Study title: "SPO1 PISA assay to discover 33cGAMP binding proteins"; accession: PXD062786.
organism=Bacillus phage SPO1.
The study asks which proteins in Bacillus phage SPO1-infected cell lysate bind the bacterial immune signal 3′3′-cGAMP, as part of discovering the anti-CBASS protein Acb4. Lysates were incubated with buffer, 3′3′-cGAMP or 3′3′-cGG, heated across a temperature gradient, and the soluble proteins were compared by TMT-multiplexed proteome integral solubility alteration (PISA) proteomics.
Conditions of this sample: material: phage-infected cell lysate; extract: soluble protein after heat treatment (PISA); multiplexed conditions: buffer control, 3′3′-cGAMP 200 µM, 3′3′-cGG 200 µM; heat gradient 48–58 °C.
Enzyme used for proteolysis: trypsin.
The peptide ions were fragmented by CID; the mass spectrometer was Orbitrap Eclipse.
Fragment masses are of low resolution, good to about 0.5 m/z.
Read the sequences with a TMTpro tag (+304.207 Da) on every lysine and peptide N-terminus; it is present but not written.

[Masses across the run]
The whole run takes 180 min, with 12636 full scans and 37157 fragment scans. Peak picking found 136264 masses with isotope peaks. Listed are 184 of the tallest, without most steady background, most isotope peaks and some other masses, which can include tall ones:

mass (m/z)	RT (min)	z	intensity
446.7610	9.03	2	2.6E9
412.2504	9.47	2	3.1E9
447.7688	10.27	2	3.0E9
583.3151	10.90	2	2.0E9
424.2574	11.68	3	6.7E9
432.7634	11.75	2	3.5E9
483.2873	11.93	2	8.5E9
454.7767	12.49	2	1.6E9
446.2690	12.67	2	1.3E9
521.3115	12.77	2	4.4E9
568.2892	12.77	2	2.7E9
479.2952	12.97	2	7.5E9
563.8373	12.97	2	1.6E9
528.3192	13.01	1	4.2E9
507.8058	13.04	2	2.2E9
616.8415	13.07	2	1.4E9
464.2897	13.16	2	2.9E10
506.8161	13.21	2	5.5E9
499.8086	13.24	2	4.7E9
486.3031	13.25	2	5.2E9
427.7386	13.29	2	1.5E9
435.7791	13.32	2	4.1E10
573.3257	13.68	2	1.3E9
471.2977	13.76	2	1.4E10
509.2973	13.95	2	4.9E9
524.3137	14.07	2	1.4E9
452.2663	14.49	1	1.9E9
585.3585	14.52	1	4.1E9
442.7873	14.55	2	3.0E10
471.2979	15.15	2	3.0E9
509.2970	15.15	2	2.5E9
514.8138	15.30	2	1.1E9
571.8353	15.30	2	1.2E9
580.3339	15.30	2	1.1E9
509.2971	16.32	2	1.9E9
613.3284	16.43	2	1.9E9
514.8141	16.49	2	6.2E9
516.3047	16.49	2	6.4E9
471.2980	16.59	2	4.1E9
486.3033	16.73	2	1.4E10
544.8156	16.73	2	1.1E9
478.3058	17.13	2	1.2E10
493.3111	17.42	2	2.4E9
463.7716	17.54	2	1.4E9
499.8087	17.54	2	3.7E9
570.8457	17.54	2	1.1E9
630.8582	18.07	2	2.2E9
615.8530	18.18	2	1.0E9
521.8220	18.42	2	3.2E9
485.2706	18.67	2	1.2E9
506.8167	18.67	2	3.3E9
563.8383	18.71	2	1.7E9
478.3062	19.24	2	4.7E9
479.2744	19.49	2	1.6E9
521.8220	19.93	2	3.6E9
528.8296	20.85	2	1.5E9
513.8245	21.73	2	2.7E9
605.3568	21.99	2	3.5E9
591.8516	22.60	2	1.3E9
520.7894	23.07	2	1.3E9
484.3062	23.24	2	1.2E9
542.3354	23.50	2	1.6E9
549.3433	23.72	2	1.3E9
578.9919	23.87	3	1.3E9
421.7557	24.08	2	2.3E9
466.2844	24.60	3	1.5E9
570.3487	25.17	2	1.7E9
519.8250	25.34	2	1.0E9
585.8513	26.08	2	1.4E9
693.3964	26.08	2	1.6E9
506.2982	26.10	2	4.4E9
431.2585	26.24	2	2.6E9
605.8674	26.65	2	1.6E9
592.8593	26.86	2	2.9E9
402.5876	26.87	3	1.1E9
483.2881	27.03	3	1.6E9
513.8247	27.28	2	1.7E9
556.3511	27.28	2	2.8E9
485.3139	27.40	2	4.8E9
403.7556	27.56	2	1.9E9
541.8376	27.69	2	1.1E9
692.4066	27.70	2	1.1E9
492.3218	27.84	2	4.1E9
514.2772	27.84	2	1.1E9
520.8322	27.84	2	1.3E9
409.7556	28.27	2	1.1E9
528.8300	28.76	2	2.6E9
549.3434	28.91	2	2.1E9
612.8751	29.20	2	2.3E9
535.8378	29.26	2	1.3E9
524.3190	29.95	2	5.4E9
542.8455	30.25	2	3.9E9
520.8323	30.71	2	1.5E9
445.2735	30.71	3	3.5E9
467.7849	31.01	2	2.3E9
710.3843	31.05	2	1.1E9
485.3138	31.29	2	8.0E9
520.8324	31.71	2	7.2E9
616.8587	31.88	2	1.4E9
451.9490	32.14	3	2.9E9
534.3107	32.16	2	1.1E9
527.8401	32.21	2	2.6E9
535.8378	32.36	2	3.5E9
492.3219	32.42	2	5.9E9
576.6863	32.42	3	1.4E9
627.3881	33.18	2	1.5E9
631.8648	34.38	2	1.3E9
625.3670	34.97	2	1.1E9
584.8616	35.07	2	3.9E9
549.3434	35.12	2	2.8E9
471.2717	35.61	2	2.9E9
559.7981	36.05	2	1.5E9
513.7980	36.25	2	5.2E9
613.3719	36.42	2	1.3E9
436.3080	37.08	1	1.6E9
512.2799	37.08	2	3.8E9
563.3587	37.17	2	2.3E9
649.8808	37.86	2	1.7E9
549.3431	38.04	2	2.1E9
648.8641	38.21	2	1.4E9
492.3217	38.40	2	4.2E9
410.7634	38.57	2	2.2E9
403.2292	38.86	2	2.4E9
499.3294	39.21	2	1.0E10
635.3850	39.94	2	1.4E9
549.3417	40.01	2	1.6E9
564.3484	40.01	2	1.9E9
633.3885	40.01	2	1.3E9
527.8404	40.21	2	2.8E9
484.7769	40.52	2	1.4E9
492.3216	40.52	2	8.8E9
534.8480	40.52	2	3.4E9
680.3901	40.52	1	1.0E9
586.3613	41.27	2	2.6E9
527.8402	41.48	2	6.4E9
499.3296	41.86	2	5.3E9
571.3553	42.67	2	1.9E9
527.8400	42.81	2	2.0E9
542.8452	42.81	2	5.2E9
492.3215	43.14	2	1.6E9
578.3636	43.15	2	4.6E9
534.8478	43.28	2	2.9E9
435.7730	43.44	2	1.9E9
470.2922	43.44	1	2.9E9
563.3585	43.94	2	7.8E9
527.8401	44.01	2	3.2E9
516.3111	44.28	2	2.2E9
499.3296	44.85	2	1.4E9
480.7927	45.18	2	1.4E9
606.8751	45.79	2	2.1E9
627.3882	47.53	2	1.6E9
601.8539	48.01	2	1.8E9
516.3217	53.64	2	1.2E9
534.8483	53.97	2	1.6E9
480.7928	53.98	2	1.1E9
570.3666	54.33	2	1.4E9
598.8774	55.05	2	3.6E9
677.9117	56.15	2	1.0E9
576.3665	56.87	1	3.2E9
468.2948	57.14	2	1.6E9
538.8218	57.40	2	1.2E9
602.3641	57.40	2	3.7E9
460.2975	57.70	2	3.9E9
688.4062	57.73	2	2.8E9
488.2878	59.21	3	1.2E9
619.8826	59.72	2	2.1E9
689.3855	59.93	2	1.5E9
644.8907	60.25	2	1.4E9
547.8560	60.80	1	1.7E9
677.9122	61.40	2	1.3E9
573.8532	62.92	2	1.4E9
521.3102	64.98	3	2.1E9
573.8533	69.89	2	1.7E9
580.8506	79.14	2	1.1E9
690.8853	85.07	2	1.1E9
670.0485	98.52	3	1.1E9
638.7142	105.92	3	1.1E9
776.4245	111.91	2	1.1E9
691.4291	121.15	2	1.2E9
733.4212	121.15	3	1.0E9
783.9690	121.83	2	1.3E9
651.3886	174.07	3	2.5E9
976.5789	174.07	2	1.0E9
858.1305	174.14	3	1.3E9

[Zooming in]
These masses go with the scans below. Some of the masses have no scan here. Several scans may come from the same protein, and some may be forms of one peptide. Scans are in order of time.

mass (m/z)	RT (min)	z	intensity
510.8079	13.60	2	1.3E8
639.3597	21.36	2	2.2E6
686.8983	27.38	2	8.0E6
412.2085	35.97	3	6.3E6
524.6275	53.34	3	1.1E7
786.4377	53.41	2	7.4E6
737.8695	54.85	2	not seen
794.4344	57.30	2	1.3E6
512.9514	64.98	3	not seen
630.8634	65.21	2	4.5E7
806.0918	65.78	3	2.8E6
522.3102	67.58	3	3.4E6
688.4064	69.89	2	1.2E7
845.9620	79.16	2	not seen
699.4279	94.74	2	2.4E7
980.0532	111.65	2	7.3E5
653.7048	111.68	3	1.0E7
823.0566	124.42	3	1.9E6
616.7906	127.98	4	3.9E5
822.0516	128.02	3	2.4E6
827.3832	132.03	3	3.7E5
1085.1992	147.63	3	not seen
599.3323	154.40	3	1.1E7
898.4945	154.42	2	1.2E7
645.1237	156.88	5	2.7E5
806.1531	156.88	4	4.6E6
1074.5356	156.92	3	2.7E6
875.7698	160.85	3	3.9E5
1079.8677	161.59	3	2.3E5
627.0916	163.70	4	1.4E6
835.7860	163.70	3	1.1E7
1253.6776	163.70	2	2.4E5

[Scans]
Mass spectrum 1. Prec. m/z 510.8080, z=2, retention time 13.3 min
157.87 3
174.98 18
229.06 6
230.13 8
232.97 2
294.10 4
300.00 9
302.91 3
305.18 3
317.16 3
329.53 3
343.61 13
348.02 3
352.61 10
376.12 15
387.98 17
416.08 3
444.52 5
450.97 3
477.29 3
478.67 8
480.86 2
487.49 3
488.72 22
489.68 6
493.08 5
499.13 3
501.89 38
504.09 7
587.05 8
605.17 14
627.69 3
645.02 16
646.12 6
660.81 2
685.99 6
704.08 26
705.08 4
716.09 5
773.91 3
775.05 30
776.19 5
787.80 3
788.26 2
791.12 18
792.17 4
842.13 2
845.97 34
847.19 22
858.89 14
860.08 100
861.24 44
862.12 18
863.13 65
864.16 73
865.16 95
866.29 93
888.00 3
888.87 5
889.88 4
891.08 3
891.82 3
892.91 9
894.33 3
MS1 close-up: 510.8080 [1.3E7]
Labelled peaks:
174.98 → y1
317.16 → y3
416.08 → y4
645.02 → y6
376.12 → b1
504.09 → b2
605.17 → b3
704.08 → b4
775.05 → b5
157.87 → y1-NH3
300.00 → y3-NH3
499.13 → y5-H2O
587.05 → b3-H2O
348.02 → a1
501.89 → prec-H2O²⁺
646.12 → y6 13C
705.08 → b4 13C
776.19 → b5 13C
Possible peptides:
1) AQTVAAR (0.99)

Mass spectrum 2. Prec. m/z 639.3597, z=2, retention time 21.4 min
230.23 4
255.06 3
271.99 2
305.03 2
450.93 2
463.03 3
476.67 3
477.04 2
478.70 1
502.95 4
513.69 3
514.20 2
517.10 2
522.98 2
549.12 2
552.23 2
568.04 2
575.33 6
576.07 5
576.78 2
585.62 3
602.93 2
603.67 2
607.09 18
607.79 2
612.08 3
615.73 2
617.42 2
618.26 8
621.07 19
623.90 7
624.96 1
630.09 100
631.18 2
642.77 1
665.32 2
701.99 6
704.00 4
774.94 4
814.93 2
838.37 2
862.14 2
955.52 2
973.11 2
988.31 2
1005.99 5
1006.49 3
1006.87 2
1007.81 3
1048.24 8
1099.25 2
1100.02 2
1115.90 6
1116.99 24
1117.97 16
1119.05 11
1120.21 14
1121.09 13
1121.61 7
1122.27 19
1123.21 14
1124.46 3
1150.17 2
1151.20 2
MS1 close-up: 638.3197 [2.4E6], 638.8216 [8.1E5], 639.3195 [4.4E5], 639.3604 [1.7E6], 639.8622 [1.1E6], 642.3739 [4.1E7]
Labelled peaks:
502.95 → y5
701.99 → y7
463.03 → b2
576.07 → b3
704.00 → b4
862.14 → b6
630.09 → prec-H2O²⁺
Possible peptides:
1) GTIQASGSPR (0.95)

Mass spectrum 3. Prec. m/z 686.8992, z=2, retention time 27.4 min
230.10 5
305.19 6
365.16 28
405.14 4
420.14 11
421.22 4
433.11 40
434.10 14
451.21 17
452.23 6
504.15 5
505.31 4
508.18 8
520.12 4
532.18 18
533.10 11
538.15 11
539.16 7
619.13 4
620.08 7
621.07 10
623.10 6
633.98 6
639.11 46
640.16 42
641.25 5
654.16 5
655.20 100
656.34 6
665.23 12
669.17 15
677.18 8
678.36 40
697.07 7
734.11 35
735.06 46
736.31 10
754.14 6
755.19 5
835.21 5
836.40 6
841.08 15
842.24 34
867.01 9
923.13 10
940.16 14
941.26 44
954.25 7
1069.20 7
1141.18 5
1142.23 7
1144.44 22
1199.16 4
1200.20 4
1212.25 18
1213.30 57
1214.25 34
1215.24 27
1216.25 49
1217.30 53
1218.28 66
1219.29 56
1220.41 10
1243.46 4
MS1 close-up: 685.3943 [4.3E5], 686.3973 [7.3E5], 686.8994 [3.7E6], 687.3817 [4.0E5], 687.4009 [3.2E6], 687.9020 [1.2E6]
Labelled peaks:
451.21 → y1
538.15 → y2
639.11 → y3
754.14 → y4
841.08 → y5
940.16 → y6
433.11 → b1
532.18 → b2
619.13 → b3
734.11 → b4
835.21 → b5
520.12 → y2-H2O
621.07 → y3-H2O
923.13 → y6-NH3
405.14 → a1
504.15 → a2
434.10 → b1 13C
452.23 → y1 13C
Possible peptides:
1) QVSDTSK (0.99)

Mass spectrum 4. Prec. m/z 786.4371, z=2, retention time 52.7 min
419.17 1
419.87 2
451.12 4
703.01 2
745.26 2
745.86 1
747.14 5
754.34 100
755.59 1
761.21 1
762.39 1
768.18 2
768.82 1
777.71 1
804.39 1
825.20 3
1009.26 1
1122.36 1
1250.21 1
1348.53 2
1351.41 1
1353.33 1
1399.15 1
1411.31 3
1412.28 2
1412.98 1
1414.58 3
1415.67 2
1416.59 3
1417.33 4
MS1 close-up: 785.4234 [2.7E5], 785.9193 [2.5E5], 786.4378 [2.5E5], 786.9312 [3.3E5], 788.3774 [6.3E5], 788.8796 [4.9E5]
Labelled peaks:
451.12 → y1
825.20 → y4
747.14 → b5
Possible peptides:
1) GGVNDNM[+15.9949]IK (0.90)

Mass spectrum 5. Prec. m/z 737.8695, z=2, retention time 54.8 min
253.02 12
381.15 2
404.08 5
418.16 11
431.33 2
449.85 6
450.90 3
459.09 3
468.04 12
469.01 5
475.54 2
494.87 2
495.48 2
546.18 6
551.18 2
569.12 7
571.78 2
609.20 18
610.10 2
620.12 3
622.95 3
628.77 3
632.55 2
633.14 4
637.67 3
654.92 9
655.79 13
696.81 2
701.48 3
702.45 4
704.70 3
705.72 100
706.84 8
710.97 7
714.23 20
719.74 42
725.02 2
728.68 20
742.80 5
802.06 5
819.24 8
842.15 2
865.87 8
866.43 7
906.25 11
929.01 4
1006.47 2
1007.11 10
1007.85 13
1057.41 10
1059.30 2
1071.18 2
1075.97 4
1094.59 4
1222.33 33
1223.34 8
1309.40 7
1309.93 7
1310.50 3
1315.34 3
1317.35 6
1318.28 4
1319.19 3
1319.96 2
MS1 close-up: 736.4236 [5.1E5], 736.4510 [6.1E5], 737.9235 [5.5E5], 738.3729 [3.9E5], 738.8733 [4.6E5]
Labelled peaks:
253.02 → y2
381.15 → y3
468.04 → y4
569.12 → y5
1057.41 → y11
418.16 → b1
546.18 → b3
633.14 → b4
819.24 → b6
906.25 → b7
1094.59 → b9
1222.33 → b10
1309.40 → b11
714.23 → b5-H2O
728.68 → prec-H2O²⁺
469.01 → y4 13C
1223.34 → b10 13C
Possible peptides:
1) LGASVSSTSQSM[+15.9949] (0.99)

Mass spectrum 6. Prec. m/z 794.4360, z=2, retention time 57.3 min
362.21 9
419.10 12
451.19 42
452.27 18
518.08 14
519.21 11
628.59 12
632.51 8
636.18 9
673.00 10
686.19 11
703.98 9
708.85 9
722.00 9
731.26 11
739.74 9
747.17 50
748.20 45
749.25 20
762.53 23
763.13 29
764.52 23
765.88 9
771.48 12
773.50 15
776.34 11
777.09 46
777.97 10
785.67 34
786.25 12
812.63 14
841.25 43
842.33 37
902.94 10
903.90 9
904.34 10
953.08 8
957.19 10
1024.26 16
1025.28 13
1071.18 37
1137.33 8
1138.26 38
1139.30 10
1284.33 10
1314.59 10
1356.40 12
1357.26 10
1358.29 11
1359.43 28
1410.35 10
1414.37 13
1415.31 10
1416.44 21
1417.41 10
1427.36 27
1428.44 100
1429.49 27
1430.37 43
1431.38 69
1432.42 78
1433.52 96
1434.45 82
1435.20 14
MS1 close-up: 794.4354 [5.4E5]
Labelled peaks:
451.19 → y1
841.25 → y4
362.21 → b1
419.10 → b2
518.08 → b3
747.17 → b5
1024.26 → b7
1137.33 → b8
785.67 → prec-H2O²⁺
Possible peptides:
1) GGVNDNM[+31.9898]IK (0.40)

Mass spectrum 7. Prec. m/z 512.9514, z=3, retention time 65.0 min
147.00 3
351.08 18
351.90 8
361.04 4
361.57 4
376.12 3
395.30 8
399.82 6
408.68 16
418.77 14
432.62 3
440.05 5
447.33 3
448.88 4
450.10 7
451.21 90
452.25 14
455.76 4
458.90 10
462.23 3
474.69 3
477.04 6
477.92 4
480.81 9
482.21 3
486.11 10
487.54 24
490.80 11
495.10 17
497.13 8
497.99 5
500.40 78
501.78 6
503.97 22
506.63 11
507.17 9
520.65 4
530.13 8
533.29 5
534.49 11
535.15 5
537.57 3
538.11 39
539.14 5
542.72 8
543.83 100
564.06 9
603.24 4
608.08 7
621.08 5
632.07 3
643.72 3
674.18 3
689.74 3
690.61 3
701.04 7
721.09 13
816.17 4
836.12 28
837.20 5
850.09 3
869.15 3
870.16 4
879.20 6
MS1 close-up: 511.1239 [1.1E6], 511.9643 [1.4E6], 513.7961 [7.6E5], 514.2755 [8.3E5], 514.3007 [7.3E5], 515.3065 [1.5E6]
Labelled peaks:
451.21 → y1
538.11 → y2
351.08 → y3²⁺
816.17 → y4
408.68 → y4²⁺
608.08 → b3
721.09 → b4
361.04 → b4²⁺
836.12 → b5
418.77 → b5²⁺
500.40 → b6²⁺
543.83 → b7²⁺
564.06 → y7-H2O²⁺
534.49 → b7-H2O²⁺
452.25 → y1 13C
539.14 → y2 13C
837.20 → b5 13C
Possible peptides:
1) SDTIDYSK (0.99)

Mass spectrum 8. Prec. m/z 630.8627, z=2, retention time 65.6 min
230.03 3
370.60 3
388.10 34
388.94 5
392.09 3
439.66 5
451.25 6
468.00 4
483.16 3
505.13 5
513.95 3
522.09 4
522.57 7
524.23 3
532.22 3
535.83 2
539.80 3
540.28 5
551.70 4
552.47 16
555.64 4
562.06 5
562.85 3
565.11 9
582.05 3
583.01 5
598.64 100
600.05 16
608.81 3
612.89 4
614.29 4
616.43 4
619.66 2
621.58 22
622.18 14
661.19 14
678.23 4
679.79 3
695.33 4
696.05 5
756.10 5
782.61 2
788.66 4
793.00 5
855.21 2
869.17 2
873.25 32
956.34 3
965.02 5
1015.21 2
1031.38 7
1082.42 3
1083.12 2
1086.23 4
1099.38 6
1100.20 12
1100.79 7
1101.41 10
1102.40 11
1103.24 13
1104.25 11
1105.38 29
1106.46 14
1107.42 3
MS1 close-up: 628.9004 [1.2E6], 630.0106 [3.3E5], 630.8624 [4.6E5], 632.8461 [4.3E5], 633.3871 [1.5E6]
Labelled peaks:
388.10 → y4
600.05 → y6
756.10 → y8
392.09 → b1
505.13 → b2
562.06 → b3
661.19 → b4
873.25 → b6
582.05 → y6-H2O
855.21 → b6-H2O
621.58 → prec-H2O²⁺
388.94 → y4 13C
Possible peptides:
1) SLGVPDAAAR (0.98)

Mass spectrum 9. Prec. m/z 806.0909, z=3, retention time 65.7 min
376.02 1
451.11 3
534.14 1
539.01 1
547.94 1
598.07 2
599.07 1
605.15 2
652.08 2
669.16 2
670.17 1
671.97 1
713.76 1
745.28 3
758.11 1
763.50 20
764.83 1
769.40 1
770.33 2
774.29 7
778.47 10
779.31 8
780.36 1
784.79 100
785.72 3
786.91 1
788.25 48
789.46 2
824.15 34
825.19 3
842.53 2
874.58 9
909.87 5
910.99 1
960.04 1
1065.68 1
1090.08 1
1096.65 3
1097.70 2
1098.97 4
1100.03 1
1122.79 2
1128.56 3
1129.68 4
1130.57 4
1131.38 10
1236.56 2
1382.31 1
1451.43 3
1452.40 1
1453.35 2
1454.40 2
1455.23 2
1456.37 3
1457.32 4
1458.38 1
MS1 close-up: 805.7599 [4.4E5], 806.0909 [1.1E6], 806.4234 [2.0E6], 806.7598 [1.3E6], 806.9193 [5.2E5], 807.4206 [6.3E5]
Labelled peaks:
745.28 → b7²⁺
874.58 → b9²⁺
909.87 → b10²⁺
774.29 → y10-H2O²⁺
Possible peptides:
1) KNENM[+15.9949]TFEEAM[+15.9949]K (0.90)

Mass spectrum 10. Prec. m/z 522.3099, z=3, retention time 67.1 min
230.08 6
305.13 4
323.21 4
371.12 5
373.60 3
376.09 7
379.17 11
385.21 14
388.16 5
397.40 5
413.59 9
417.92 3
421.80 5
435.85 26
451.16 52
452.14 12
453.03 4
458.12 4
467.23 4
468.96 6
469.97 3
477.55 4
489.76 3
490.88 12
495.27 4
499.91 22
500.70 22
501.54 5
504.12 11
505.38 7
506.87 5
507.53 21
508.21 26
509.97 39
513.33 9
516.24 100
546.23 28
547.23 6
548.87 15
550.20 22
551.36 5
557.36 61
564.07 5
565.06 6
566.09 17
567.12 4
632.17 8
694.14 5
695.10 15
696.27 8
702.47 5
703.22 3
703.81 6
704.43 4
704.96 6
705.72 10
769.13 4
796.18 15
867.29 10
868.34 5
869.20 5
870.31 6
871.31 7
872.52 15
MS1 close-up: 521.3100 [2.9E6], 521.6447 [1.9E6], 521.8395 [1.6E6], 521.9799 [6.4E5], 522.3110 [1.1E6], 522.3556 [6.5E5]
Labelled peaks:
451.16 → y1
566.09 → y2
695.10 → y3
796.18 → y4
467.23 → y5²⁺
632.17 → b3
385.21 → b4²⁺
870.31 → b5
435.85 → b5²⁺
499.91 → b6²⁺
557.36 → b7²⁺
516.24 → prec-H2O³⁺
452.14 → y1 13C
567.12 → y2 13C
696.27 → y3 13C
Possible peptides:
1) ILTHTEDK (0.98)

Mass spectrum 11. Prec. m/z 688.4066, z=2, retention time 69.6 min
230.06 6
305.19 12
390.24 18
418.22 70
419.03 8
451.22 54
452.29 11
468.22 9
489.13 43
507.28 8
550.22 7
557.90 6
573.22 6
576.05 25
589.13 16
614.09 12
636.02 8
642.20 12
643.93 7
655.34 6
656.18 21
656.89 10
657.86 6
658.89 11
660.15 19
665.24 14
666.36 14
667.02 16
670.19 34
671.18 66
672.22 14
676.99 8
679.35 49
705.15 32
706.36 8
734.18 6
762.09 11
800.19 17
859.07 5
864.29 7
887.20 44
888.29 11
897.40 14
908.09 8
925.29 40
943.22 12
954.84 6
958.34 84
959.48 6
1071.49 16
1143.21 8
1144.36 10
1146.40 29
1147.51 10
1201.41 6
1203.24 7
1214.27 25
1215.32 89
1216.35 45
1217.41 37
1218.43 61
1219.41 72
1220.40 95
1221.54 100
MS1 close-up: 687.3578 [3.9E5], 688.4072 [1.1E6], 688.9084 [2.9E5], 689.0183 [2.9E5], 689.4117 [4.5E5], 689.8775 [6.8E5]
Labelled peaks:
451.22 → y1
614.09 → y2
671.18 → y3
800.19 → y4
887.20 → y5
958.34 → y6
418.22 → b1
489.13 → b2
576.05 → b3
705.15 → b4
762.09 → b5
925.29 → b6
390.24 → a1
734.18 → a5
679.35 → prec-H2O²⁺
419.03 → b1 13C
452.29 → y1 13C
672.22 → y3 13C
888.29 → y5 13C
959.48 → y6 13C
Possible peptides:
1) LASEGYK (0.99)

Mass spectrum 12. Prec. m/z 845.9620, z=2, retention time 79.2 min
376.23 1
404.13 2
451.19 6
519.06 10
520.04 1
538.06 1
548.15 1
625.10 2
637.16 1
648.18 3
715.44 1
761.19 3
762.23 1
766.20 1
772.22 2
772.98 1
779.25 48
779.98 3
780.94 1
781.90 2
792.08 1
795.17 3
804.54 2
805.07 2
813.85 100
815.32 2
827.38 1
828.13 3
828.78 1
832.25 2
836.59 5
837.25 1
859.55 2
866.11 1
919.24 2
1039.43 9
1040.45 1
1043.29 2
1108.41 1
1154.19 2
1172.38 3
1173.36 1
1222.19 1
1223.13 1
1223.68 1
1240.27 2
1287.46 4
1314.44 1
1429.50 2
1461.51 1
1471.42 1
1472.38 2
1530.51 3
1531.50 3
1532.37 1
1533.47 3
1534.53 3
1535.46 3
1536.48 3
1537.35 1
Labelled peaks:
451.19 → y1
1172.38 → y8
1287.46 → y9
519.06 → b2
648.18 → b3
761.19 → b4
919.24 → b6
520.04 → b2 13C
762.23 → b4 13C
1173.36 → y8 13C
Possible peptides:
1) VDELASM[+15.9949]SSK (0.90)

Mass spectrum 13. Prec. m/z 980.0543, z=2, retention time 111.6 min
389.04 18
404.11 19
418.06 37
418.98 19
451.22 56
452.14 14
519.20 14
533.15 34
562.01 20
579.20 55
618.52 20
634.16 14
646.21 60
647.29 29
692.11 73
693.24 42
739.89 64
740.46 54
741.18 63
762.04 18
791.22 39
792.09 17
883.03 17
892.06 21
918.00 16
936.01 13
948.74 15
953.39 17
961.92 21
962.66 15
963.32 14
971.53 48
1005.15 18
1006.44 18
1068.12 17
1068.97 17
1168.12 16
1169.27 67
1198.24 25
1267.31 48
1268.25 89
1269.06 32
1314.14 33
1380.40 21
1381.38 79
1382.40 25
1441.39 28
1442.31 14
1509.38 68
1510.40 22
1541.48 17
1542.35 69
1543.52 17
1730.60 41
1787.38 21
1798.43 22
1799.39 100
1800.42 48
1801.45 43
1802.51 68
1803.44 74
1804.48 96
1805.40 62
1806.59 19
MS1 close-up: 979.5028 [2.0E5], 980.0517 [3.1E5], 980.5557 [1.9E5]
Labelled peaks:
451.22 → y1
579.20 → y2
692.11 → y3
791.22 → y4
1541.48 → y10
418.06 → b1
519.20 → b2
762.04 → b4
1005.15 → b6
1168.12 → b7
1267.31 → b8
1380.40 → b9
562.01 → y2-NH3
452.14 → y1 13C
693.24 → y3 13C
792.09 → y4 13C
Possible peptides:
1) ITNEENYVIQK (0.99)

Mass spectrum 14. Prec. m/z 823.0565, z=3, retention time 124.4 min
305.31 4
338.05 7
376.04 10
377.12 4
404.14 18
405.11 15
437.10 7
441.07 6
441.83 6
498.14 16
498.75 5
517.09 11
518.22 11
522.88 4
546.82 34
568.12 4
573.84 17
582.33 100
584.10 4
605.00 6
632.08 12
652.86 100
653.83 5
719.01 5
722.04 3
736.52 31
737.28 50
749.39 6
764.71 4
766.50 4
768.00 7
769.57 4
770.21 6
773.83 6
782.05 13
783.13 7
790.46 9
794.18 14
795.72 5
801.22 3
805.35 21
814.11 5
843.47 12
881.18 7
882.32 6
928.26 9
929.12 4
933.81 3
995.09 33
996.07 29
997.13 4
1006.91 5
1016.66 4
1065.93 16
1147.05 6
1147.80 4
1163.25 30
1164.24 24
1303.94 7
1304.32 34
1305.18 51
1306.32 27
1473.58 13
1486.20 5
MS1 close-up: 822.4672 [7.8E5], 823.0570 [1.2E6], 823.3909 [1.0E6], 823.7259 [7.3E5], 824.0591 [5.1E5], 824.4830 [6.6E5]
Labelled peaks:
338.05 → y2
437.10 → y3
584.10 → y4
782.05 → y6
1304.32 → y10
737.28 → y12²⁺
794.18 → y13²⁺
768.00 → b5
881.18 → b6
995.09 → b7
498.14 → b7²⁺
1163.25 → b9
582.33 → b9²⁺
769.57 → b12²⁺
843.47 → b13²⁺
1065.93 → b17²⁺
568.12 → a3
546.82 → y8²⁺ or b8²⁺
652.86 → y10²⁺ or b4
783.13 → y6 13C
1164.24 → b9 13C
Possible peptides:
1) M[+15.9949]SGGDLNPAPDYM[+15.9949]PTFVYR (0.99)
Protein: Gp7.2 (7.2, B6V2P2)

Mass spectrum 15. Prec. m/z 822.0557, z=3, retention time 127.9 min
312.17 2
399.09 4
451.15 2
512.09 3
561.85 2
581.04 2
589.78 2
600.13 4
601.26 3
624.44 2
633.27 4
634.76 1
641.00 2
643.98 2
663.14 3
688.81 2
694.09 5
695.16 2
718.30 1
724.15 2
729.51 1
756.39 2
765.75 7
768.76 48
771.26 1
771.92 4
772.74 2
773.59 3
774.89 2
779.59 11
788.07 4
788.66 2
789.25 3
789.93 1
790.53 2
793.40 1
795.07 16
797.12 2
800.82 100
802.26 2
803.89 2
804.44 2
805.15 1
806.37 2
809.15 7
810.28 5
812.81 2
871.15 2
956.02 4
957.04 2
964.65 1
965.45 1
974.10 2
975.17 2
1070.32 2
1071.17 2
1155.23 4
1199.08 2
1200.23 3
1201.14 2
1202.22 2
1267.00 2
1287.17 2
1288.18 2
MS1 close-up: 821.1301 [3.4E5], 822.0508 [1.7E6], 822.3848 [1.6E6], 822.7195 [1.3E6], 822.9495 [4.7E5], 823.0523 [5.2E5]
Labelled peaks:
399.09 → y3
512.09 → y4
641.00 → y5
788.07 → y6
589.78 → y10²⁺
633.27 → y11²⁺
694.09 → b3
809.15 → b4
1070.32 → b6
663.14 → b9-H2O²⁺
695.16 → b3 13C
1071.17 → b6 13C
Possible peptides:
1) EFIDFNESGM[+15.9949]SVM[+15.9949]ELSHR (0.90)

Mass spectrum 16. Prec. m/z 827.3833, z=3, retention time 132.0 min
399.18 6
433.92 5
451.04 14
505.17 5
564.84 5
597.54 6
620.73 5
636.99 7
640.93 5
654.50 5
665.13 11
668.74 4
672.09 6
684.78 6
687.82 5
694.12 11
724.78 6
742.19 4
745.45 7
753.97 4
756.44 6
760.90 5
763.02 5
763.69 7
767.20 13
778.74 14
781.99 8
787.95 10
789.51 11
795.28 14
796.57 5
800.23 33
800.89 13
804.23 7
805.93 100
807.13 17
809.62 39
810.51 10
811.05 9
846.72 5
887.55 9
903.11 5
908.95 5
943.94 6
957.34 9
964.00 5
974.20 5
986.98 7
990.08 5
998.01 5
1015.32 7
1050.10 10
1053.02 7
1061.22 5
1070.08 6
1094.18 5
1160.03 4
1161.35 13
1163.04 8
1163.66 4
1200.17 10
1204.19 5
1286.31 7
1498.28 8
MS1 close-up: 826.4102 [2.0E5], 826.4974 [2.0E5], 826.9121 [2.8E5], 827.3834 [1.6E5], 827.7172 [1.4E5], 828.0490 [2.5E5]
Relative to scan 15, this peptide measures about 15.98 Da heavier. The peaks in common include that scan's b4 and y3. Moved by the same mass: that scan's y6 to 804.23.
Labelled peaks:
399.18 → y3
804.23 → y6
763.02 → y13²⁺
809.62 → b4
789.51 → b11²⁺
810.51 → b4 13C
Possible peptides:
1) EFIDFNESGM[+15.9949]SVM[+31.9898]ELSHR (0.85)

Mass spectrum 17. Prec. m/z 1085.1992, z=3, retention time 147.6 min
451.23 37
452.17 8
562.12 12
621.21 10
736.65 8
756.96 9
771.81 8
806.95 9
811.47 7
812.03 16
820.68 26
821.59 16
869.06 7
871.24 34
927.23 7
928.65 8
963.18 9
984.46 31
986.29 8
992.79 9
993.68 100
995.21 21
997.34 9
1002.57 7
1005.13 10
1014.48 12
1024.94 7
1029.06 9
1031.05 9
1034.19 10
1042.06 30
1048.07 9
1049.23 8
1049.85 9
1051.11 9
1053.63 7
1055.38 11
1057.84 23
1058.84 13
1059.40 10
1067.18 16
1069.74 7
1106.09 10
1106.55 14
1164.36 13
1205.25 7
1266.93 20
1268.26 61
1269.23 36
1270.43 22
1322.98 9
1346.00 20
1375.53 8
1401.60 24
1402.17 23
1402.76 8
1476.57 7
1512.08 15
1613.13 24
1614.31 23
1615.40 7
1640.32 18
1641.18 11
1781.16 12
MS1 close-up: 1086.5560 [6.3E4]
Labelled peaks:
451.23 → y1
621.21 → y3
869.06 → y5
997.34 → y6
736.65 → y9²⁺
820.68 → y11²⁺
871.24 → y12²⁺
993.68 → y14²⁺
1057.84 → y15²⁺
1106.55 → y16²⁺
1164.36 → y17²⁺
562.12 → b3
927.23 → b6
1042.06 → b7
1268.26 → b9
756.96 → b11²⁺
806.95 → b12²⁺
1402.17 → b22²⁺
811.47 → y11-H2O²⁺
984.46 → y14-H2O²⁺
1055.38 → b16-H2O²⁺
452.17 → y1 13C
1269.23 → b9 13C
Possible peptides:
1) SAVSYDDPEPFTPAW[+31.9898]QEQM[+15.9949]TGIK (0.55)

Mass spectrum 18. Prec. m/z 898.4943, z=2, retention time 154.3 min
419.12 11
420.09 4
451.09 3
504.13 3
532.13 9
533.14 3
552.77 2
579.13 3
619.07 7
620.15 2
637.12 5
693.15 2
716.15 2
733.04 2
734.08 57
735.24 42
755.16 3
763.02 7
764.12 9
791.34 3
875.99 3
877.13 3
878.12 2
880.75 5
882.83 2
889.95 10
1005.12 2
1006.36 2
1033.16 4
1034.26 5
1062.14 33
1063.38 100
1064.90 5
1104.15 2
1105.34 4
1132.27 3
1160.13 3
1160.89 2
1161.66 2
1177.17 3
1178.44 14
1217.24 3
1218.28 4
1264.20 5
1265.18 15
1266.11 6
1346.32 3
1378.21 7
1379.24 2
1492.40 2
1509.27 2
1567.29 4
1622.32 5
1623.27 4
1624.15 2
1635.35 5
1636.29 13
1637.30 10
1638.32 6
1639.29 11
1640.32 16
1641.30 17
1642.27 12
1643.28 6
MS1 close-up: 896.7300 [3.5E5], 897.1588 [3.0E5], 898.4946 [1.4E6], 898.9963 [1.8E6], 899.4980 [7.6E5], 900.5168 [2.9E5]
Labelled peaks:
451.09 → y3
579.13 → y4
1062.14 → y9
419.12 → b1
532.13 → b2
619.07 → b3
734.08 → b4
791.34 → b5
1033.16 → b7
1104.15 → b8
1217.24 → b9
716.15 → b4-H2O
504.13 → a2
420.09 → b1 13C
533.14 → b2 13C
620.15 → b3 13C
Possible peptides:
1) NISN[+0.9840]GLEAIQYLR (0.98)

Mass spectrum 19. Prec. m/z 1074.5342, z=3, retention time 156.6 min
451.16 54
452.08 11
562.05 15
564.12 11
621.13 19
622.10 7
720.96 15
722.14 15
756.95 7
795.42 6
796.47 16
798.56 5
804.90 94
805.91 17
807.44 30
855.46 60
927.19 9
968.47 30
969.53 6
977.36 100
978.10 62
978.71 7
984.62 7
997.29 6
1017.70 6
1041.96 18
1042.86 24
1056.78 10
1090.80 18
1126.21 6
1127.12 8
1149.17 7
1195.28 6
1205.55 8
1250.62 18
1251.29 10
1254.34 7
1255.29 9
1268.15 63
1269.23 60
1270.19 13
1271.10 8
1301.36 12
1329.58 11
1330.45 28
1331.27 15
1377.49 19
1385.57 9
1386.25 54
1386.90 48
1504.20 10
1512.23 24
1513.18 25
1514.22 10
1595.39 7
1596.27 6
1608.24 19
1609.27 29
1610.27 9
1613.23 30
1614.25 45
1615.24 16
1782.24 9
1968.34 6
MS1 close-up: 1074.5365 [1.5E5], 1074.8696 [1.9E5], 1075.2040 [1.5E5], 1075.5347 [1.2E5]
Labelled peaks:
564.12 → y7²⁺
1512.23 → y10
1609.27 → y11
804.90 → y11²⁺
1090.80 → y16²⁺
1042.86 → b7
1513.18 → b11
1614.25 → b12
1782.24 → b14
1968.34 → b15
984.62 → b15²⁺
1301.36 → b20²⁺
1386.25 → b22²⁺
1377.49 → b22-H2O²⁺
855.46 → y12²⁺ or b13²⁺
1514.22 → b11 13C
1610.27 → y11 13C
1615.24 → b12 13C
Possible peptides:
1) SAVSYDDPEPFTPAWQEQM[+15.9949]TGIK (0.99)

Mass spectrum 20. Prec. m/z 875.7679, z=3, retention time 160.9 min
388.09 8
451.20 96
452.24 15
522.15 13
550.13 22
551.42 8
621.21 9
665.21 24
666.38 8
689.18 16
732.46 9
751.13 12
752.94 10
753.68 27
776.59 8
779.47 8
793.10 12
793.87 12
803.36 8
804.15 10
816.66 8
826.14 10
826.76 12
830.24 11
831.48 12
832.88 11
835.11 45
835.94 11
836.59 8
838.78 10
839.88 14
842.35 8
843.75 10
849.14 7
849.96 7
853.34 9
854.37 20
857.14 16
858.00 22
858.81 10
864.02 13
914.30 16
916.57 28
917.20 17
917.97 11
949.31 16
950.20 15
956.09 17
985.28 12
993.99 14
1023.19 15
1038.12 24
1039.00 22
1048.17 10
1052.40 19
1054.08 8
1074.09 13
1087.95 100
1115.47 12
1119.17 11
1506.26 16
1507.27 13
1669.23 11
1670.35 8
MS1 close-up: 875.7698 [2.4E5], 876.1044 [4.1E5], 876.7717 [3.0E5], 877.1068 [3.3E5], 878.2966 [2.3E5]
Labelled peaks:
451.20 → y1
550.13 → y2
665.21 → y3
793.10 → y4
956.09 → y5
1119.17 → y6
751.13 → b4
914.30 → b5
985.28 → b6
689.18 → b9²⁺
753.68 → b10²⁺
835.11 → b11²⁺
917.20 → b12²⁺
1038.12 → b14²⁺
1087.95 → b15²⁺
826.14 → b11-H2O²⁺
452.24 → y1 13C
666.38 → y3 13C
Possible peptides:
1) ADIFYANDYEYYQDVK (0.99)

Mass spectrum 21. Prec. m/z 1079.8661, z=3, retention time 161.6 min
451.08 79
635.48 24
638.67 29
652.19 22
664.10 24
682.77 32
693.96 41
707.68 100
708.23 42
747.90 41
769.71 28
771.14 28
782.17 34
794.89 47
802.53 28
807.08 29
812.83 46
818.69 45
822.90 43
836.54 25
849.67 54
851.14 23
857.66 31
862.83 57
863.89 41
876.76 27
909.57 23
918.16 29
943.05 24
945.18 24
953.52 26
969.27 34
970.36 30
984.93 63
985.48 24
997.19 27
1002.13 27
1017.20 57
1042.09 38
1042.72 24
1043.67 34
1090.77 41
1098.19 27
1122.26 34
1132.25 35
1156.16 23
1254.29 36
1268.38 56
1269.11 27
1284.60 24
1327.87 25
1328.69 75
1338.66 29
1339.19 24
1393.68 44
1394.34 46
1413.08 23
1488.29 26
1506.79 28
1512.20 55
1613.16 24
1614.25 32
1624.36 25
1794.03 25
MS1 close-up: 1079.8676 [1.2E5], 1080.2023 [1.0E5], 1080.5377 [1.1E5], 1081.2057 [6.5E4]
Labelled peaks:
451.08 → y1
812.83 → y11²⁺
985.48 → y14²⁺
1098.19 → y16²⁺
1156.16 → y17²⁺
1338.66 → y20²⁺
1268.38 → b9
807.08 → b12²⁺
1394.34 → b22²⁺
747.90 → b11-H2O²⁺
1328.69 → b21-H2O²⁺
Possible peptides:
1) SAVSYDDPEPFTPAWQEQM[+31.9898]TGIK (0.25)
2) SAVSYDDPEPFTPAW[+31.9898]QEQMTGIK (0.10)

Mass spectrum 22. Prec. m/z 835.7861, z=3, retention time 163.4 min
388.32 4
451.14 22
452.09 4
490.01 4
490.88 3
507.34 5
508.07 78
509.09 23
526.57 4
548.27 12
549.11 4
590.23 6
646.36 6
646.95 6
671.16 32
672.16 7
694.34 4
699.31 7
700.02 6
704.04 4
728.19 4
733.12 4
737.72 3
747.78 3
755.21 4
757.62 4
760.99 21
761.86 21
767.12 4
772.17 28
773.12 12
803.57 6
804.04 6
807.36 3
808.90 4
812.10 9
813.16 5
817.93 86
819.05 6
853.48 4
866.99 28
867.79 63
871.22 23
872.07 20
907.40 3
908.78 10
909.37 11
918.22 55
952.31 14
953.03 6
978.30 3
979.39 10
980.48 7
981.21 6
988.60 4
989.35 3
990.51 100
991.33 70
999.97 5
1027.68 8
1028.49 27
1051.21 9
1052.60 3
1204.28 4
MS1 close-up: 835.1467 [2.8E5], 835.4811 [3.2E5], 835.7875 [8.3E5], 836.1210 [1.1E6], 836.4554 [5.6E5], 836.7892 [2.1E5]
Labelled peaks:
451.14 → y1
508.07 → y2
671.16 → y3
772.17 → y4
871.22 → y5
490.01 → b2
1051.21 → b7
760.99 → b12²⁺
817.93 → b13²⁺
867.79 → b14²⁺
918.22 → b15²⁺
908.78 → b15-H2O²⁺
990.51 → b16-H2O²⁺
952.31 → a6
452.09 → y1 13C
509.09 → y2 13C
672.16 → y3 13C
773.12 → y4 13C
Possible peptides:
1) QGFEDVAQLDGGIVTYGK (0.99)

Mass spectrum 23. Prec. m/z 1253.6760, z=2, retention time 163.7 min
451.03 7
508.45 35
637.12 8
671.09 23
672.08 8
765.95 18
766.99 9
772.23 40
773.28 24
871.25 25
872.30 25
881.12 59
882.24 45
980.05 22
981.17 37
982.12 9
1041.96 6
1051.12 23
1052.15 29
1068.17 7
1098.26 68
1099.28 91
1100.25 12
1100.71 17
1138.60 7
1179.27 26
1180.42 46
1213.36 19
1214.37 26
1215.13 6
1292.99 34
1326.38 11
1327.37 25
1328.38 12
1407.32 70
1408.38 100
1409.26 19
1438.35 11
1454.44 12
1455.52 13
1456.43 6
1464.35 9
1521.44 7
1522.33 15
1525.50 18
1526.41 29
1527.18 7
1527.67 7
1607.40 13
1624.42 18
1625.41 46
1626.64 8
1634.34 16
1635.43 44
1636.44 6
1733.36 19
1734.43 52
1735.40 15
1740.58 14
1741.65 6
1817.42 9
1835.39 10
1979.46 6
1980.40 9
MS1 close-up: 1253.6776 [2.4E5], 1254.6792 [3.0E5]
Labelled peaks:
451.03 → y1
671.09 → y3
772.23 → y4
871.25 → y5
1098.26 → y8
1213.36 → y9
1326.38 → y10
1454.44 → y11
1525.50 → y12
1624.42 → y13
637.12 → b3
765.95 → b4
881.12 → b5
980.05 → b6
1051.12 → b7
1179.27 → b8
1407.32 → b10
1464.35 → b11
1521.44 → b12
1634.34 → b13
672.08 → y3 13C
766.99 → b4 13C
773.28 → y4 13C
1455.52 → y11 13C
Possible peptides:
1) QGFEDVAQLDGGIVTYGK picked at isotope +1 (0.99)

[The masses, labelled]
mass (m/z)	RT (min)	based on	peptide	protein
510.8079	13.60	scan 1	AQTVAAR	-
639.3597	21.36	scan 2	GTIQASGSPR	-
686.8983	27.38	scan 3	QVSDTSK	-
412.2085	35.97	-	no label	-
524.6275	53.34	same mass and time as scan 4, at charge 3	GGVNDNM[+15.9949]IK	-
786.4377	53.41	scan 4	GGVNDNM[+15.9949]IK	-
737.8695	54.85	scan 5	LGASVSSTSQSM[+15.9949]	-
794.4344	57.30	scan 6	GGVNDNM[+31.9898]IK (only a guess)	-
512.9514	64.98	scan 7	SDTIDYSK	-
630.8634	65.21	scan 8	SLGVPDAAAR	-
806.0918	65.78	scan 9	KNENM[+15.9949]TFEEAM[+15.9949]K	-
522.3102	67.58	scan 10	ILTHTEDK	-
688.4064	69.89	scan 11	LASEGYK	-
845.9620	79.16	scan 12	VDELASM[+15.9949]SSK	-
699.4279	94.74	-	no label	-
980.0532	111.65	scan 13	ITNEENYVIQK	-
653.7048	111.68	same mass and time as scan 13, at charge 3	ITNEENYVIQK	-
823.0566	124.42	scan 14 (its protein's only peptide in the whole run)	M[+15.9949]SGGDLNPAPDYM[+15.9949]PTFVYR	Gp7.2 (B6V2P2) (rests on one peptide)
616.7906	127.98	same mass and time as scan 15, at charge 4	EFIDFNESGM[+15.9949]SVM[+15.9949]ELSHR	-
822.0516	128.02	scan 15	EFIDFNESGM[+15.9949]SVM[+15.9949]ELSHR	-
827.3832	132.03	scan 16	EFIDFNESGM[+15.9949]SVM[+31.9898]ELSHR	-
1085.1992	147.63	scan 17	SAVSYDDPEPFTPAW[+31.9898]QEQM[+15.9949]TGIK (uncertain)	-
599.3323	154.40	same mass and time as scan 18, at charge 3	NISN[+0.9840]GLEAIQYLR	-
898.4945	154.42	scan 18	NISN[+0.9840]GLEAIQYLR	-
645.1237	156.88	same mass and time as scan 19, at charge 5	SAVSYDDPEPFTPAWQEQM[+15.9949]TGIK	-
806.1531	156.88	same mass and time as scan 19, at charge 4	SAVSYDDPEPFTPAWQEQM[+15.9949]TGIK	-
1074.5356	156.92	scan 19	SAVSYDDPEPFTPAWQEQM[+15.9949]TGIK	-
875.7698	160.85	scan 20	ADIFYANDYEYYQDVK	-
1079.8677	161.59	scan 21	SAVSYDDPEPFTPAWQEQM[+31.9898]TGIK (only a guess)	-
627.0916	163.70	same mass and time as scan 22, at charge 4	QGFEDVAQLDGGIVTYGK	-
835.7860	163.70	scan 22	QGFEDVAQLDGGIVTYGK	-
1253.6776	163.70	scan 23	QGFEDVAQLDGGIVTYGK picked at isotope +1	-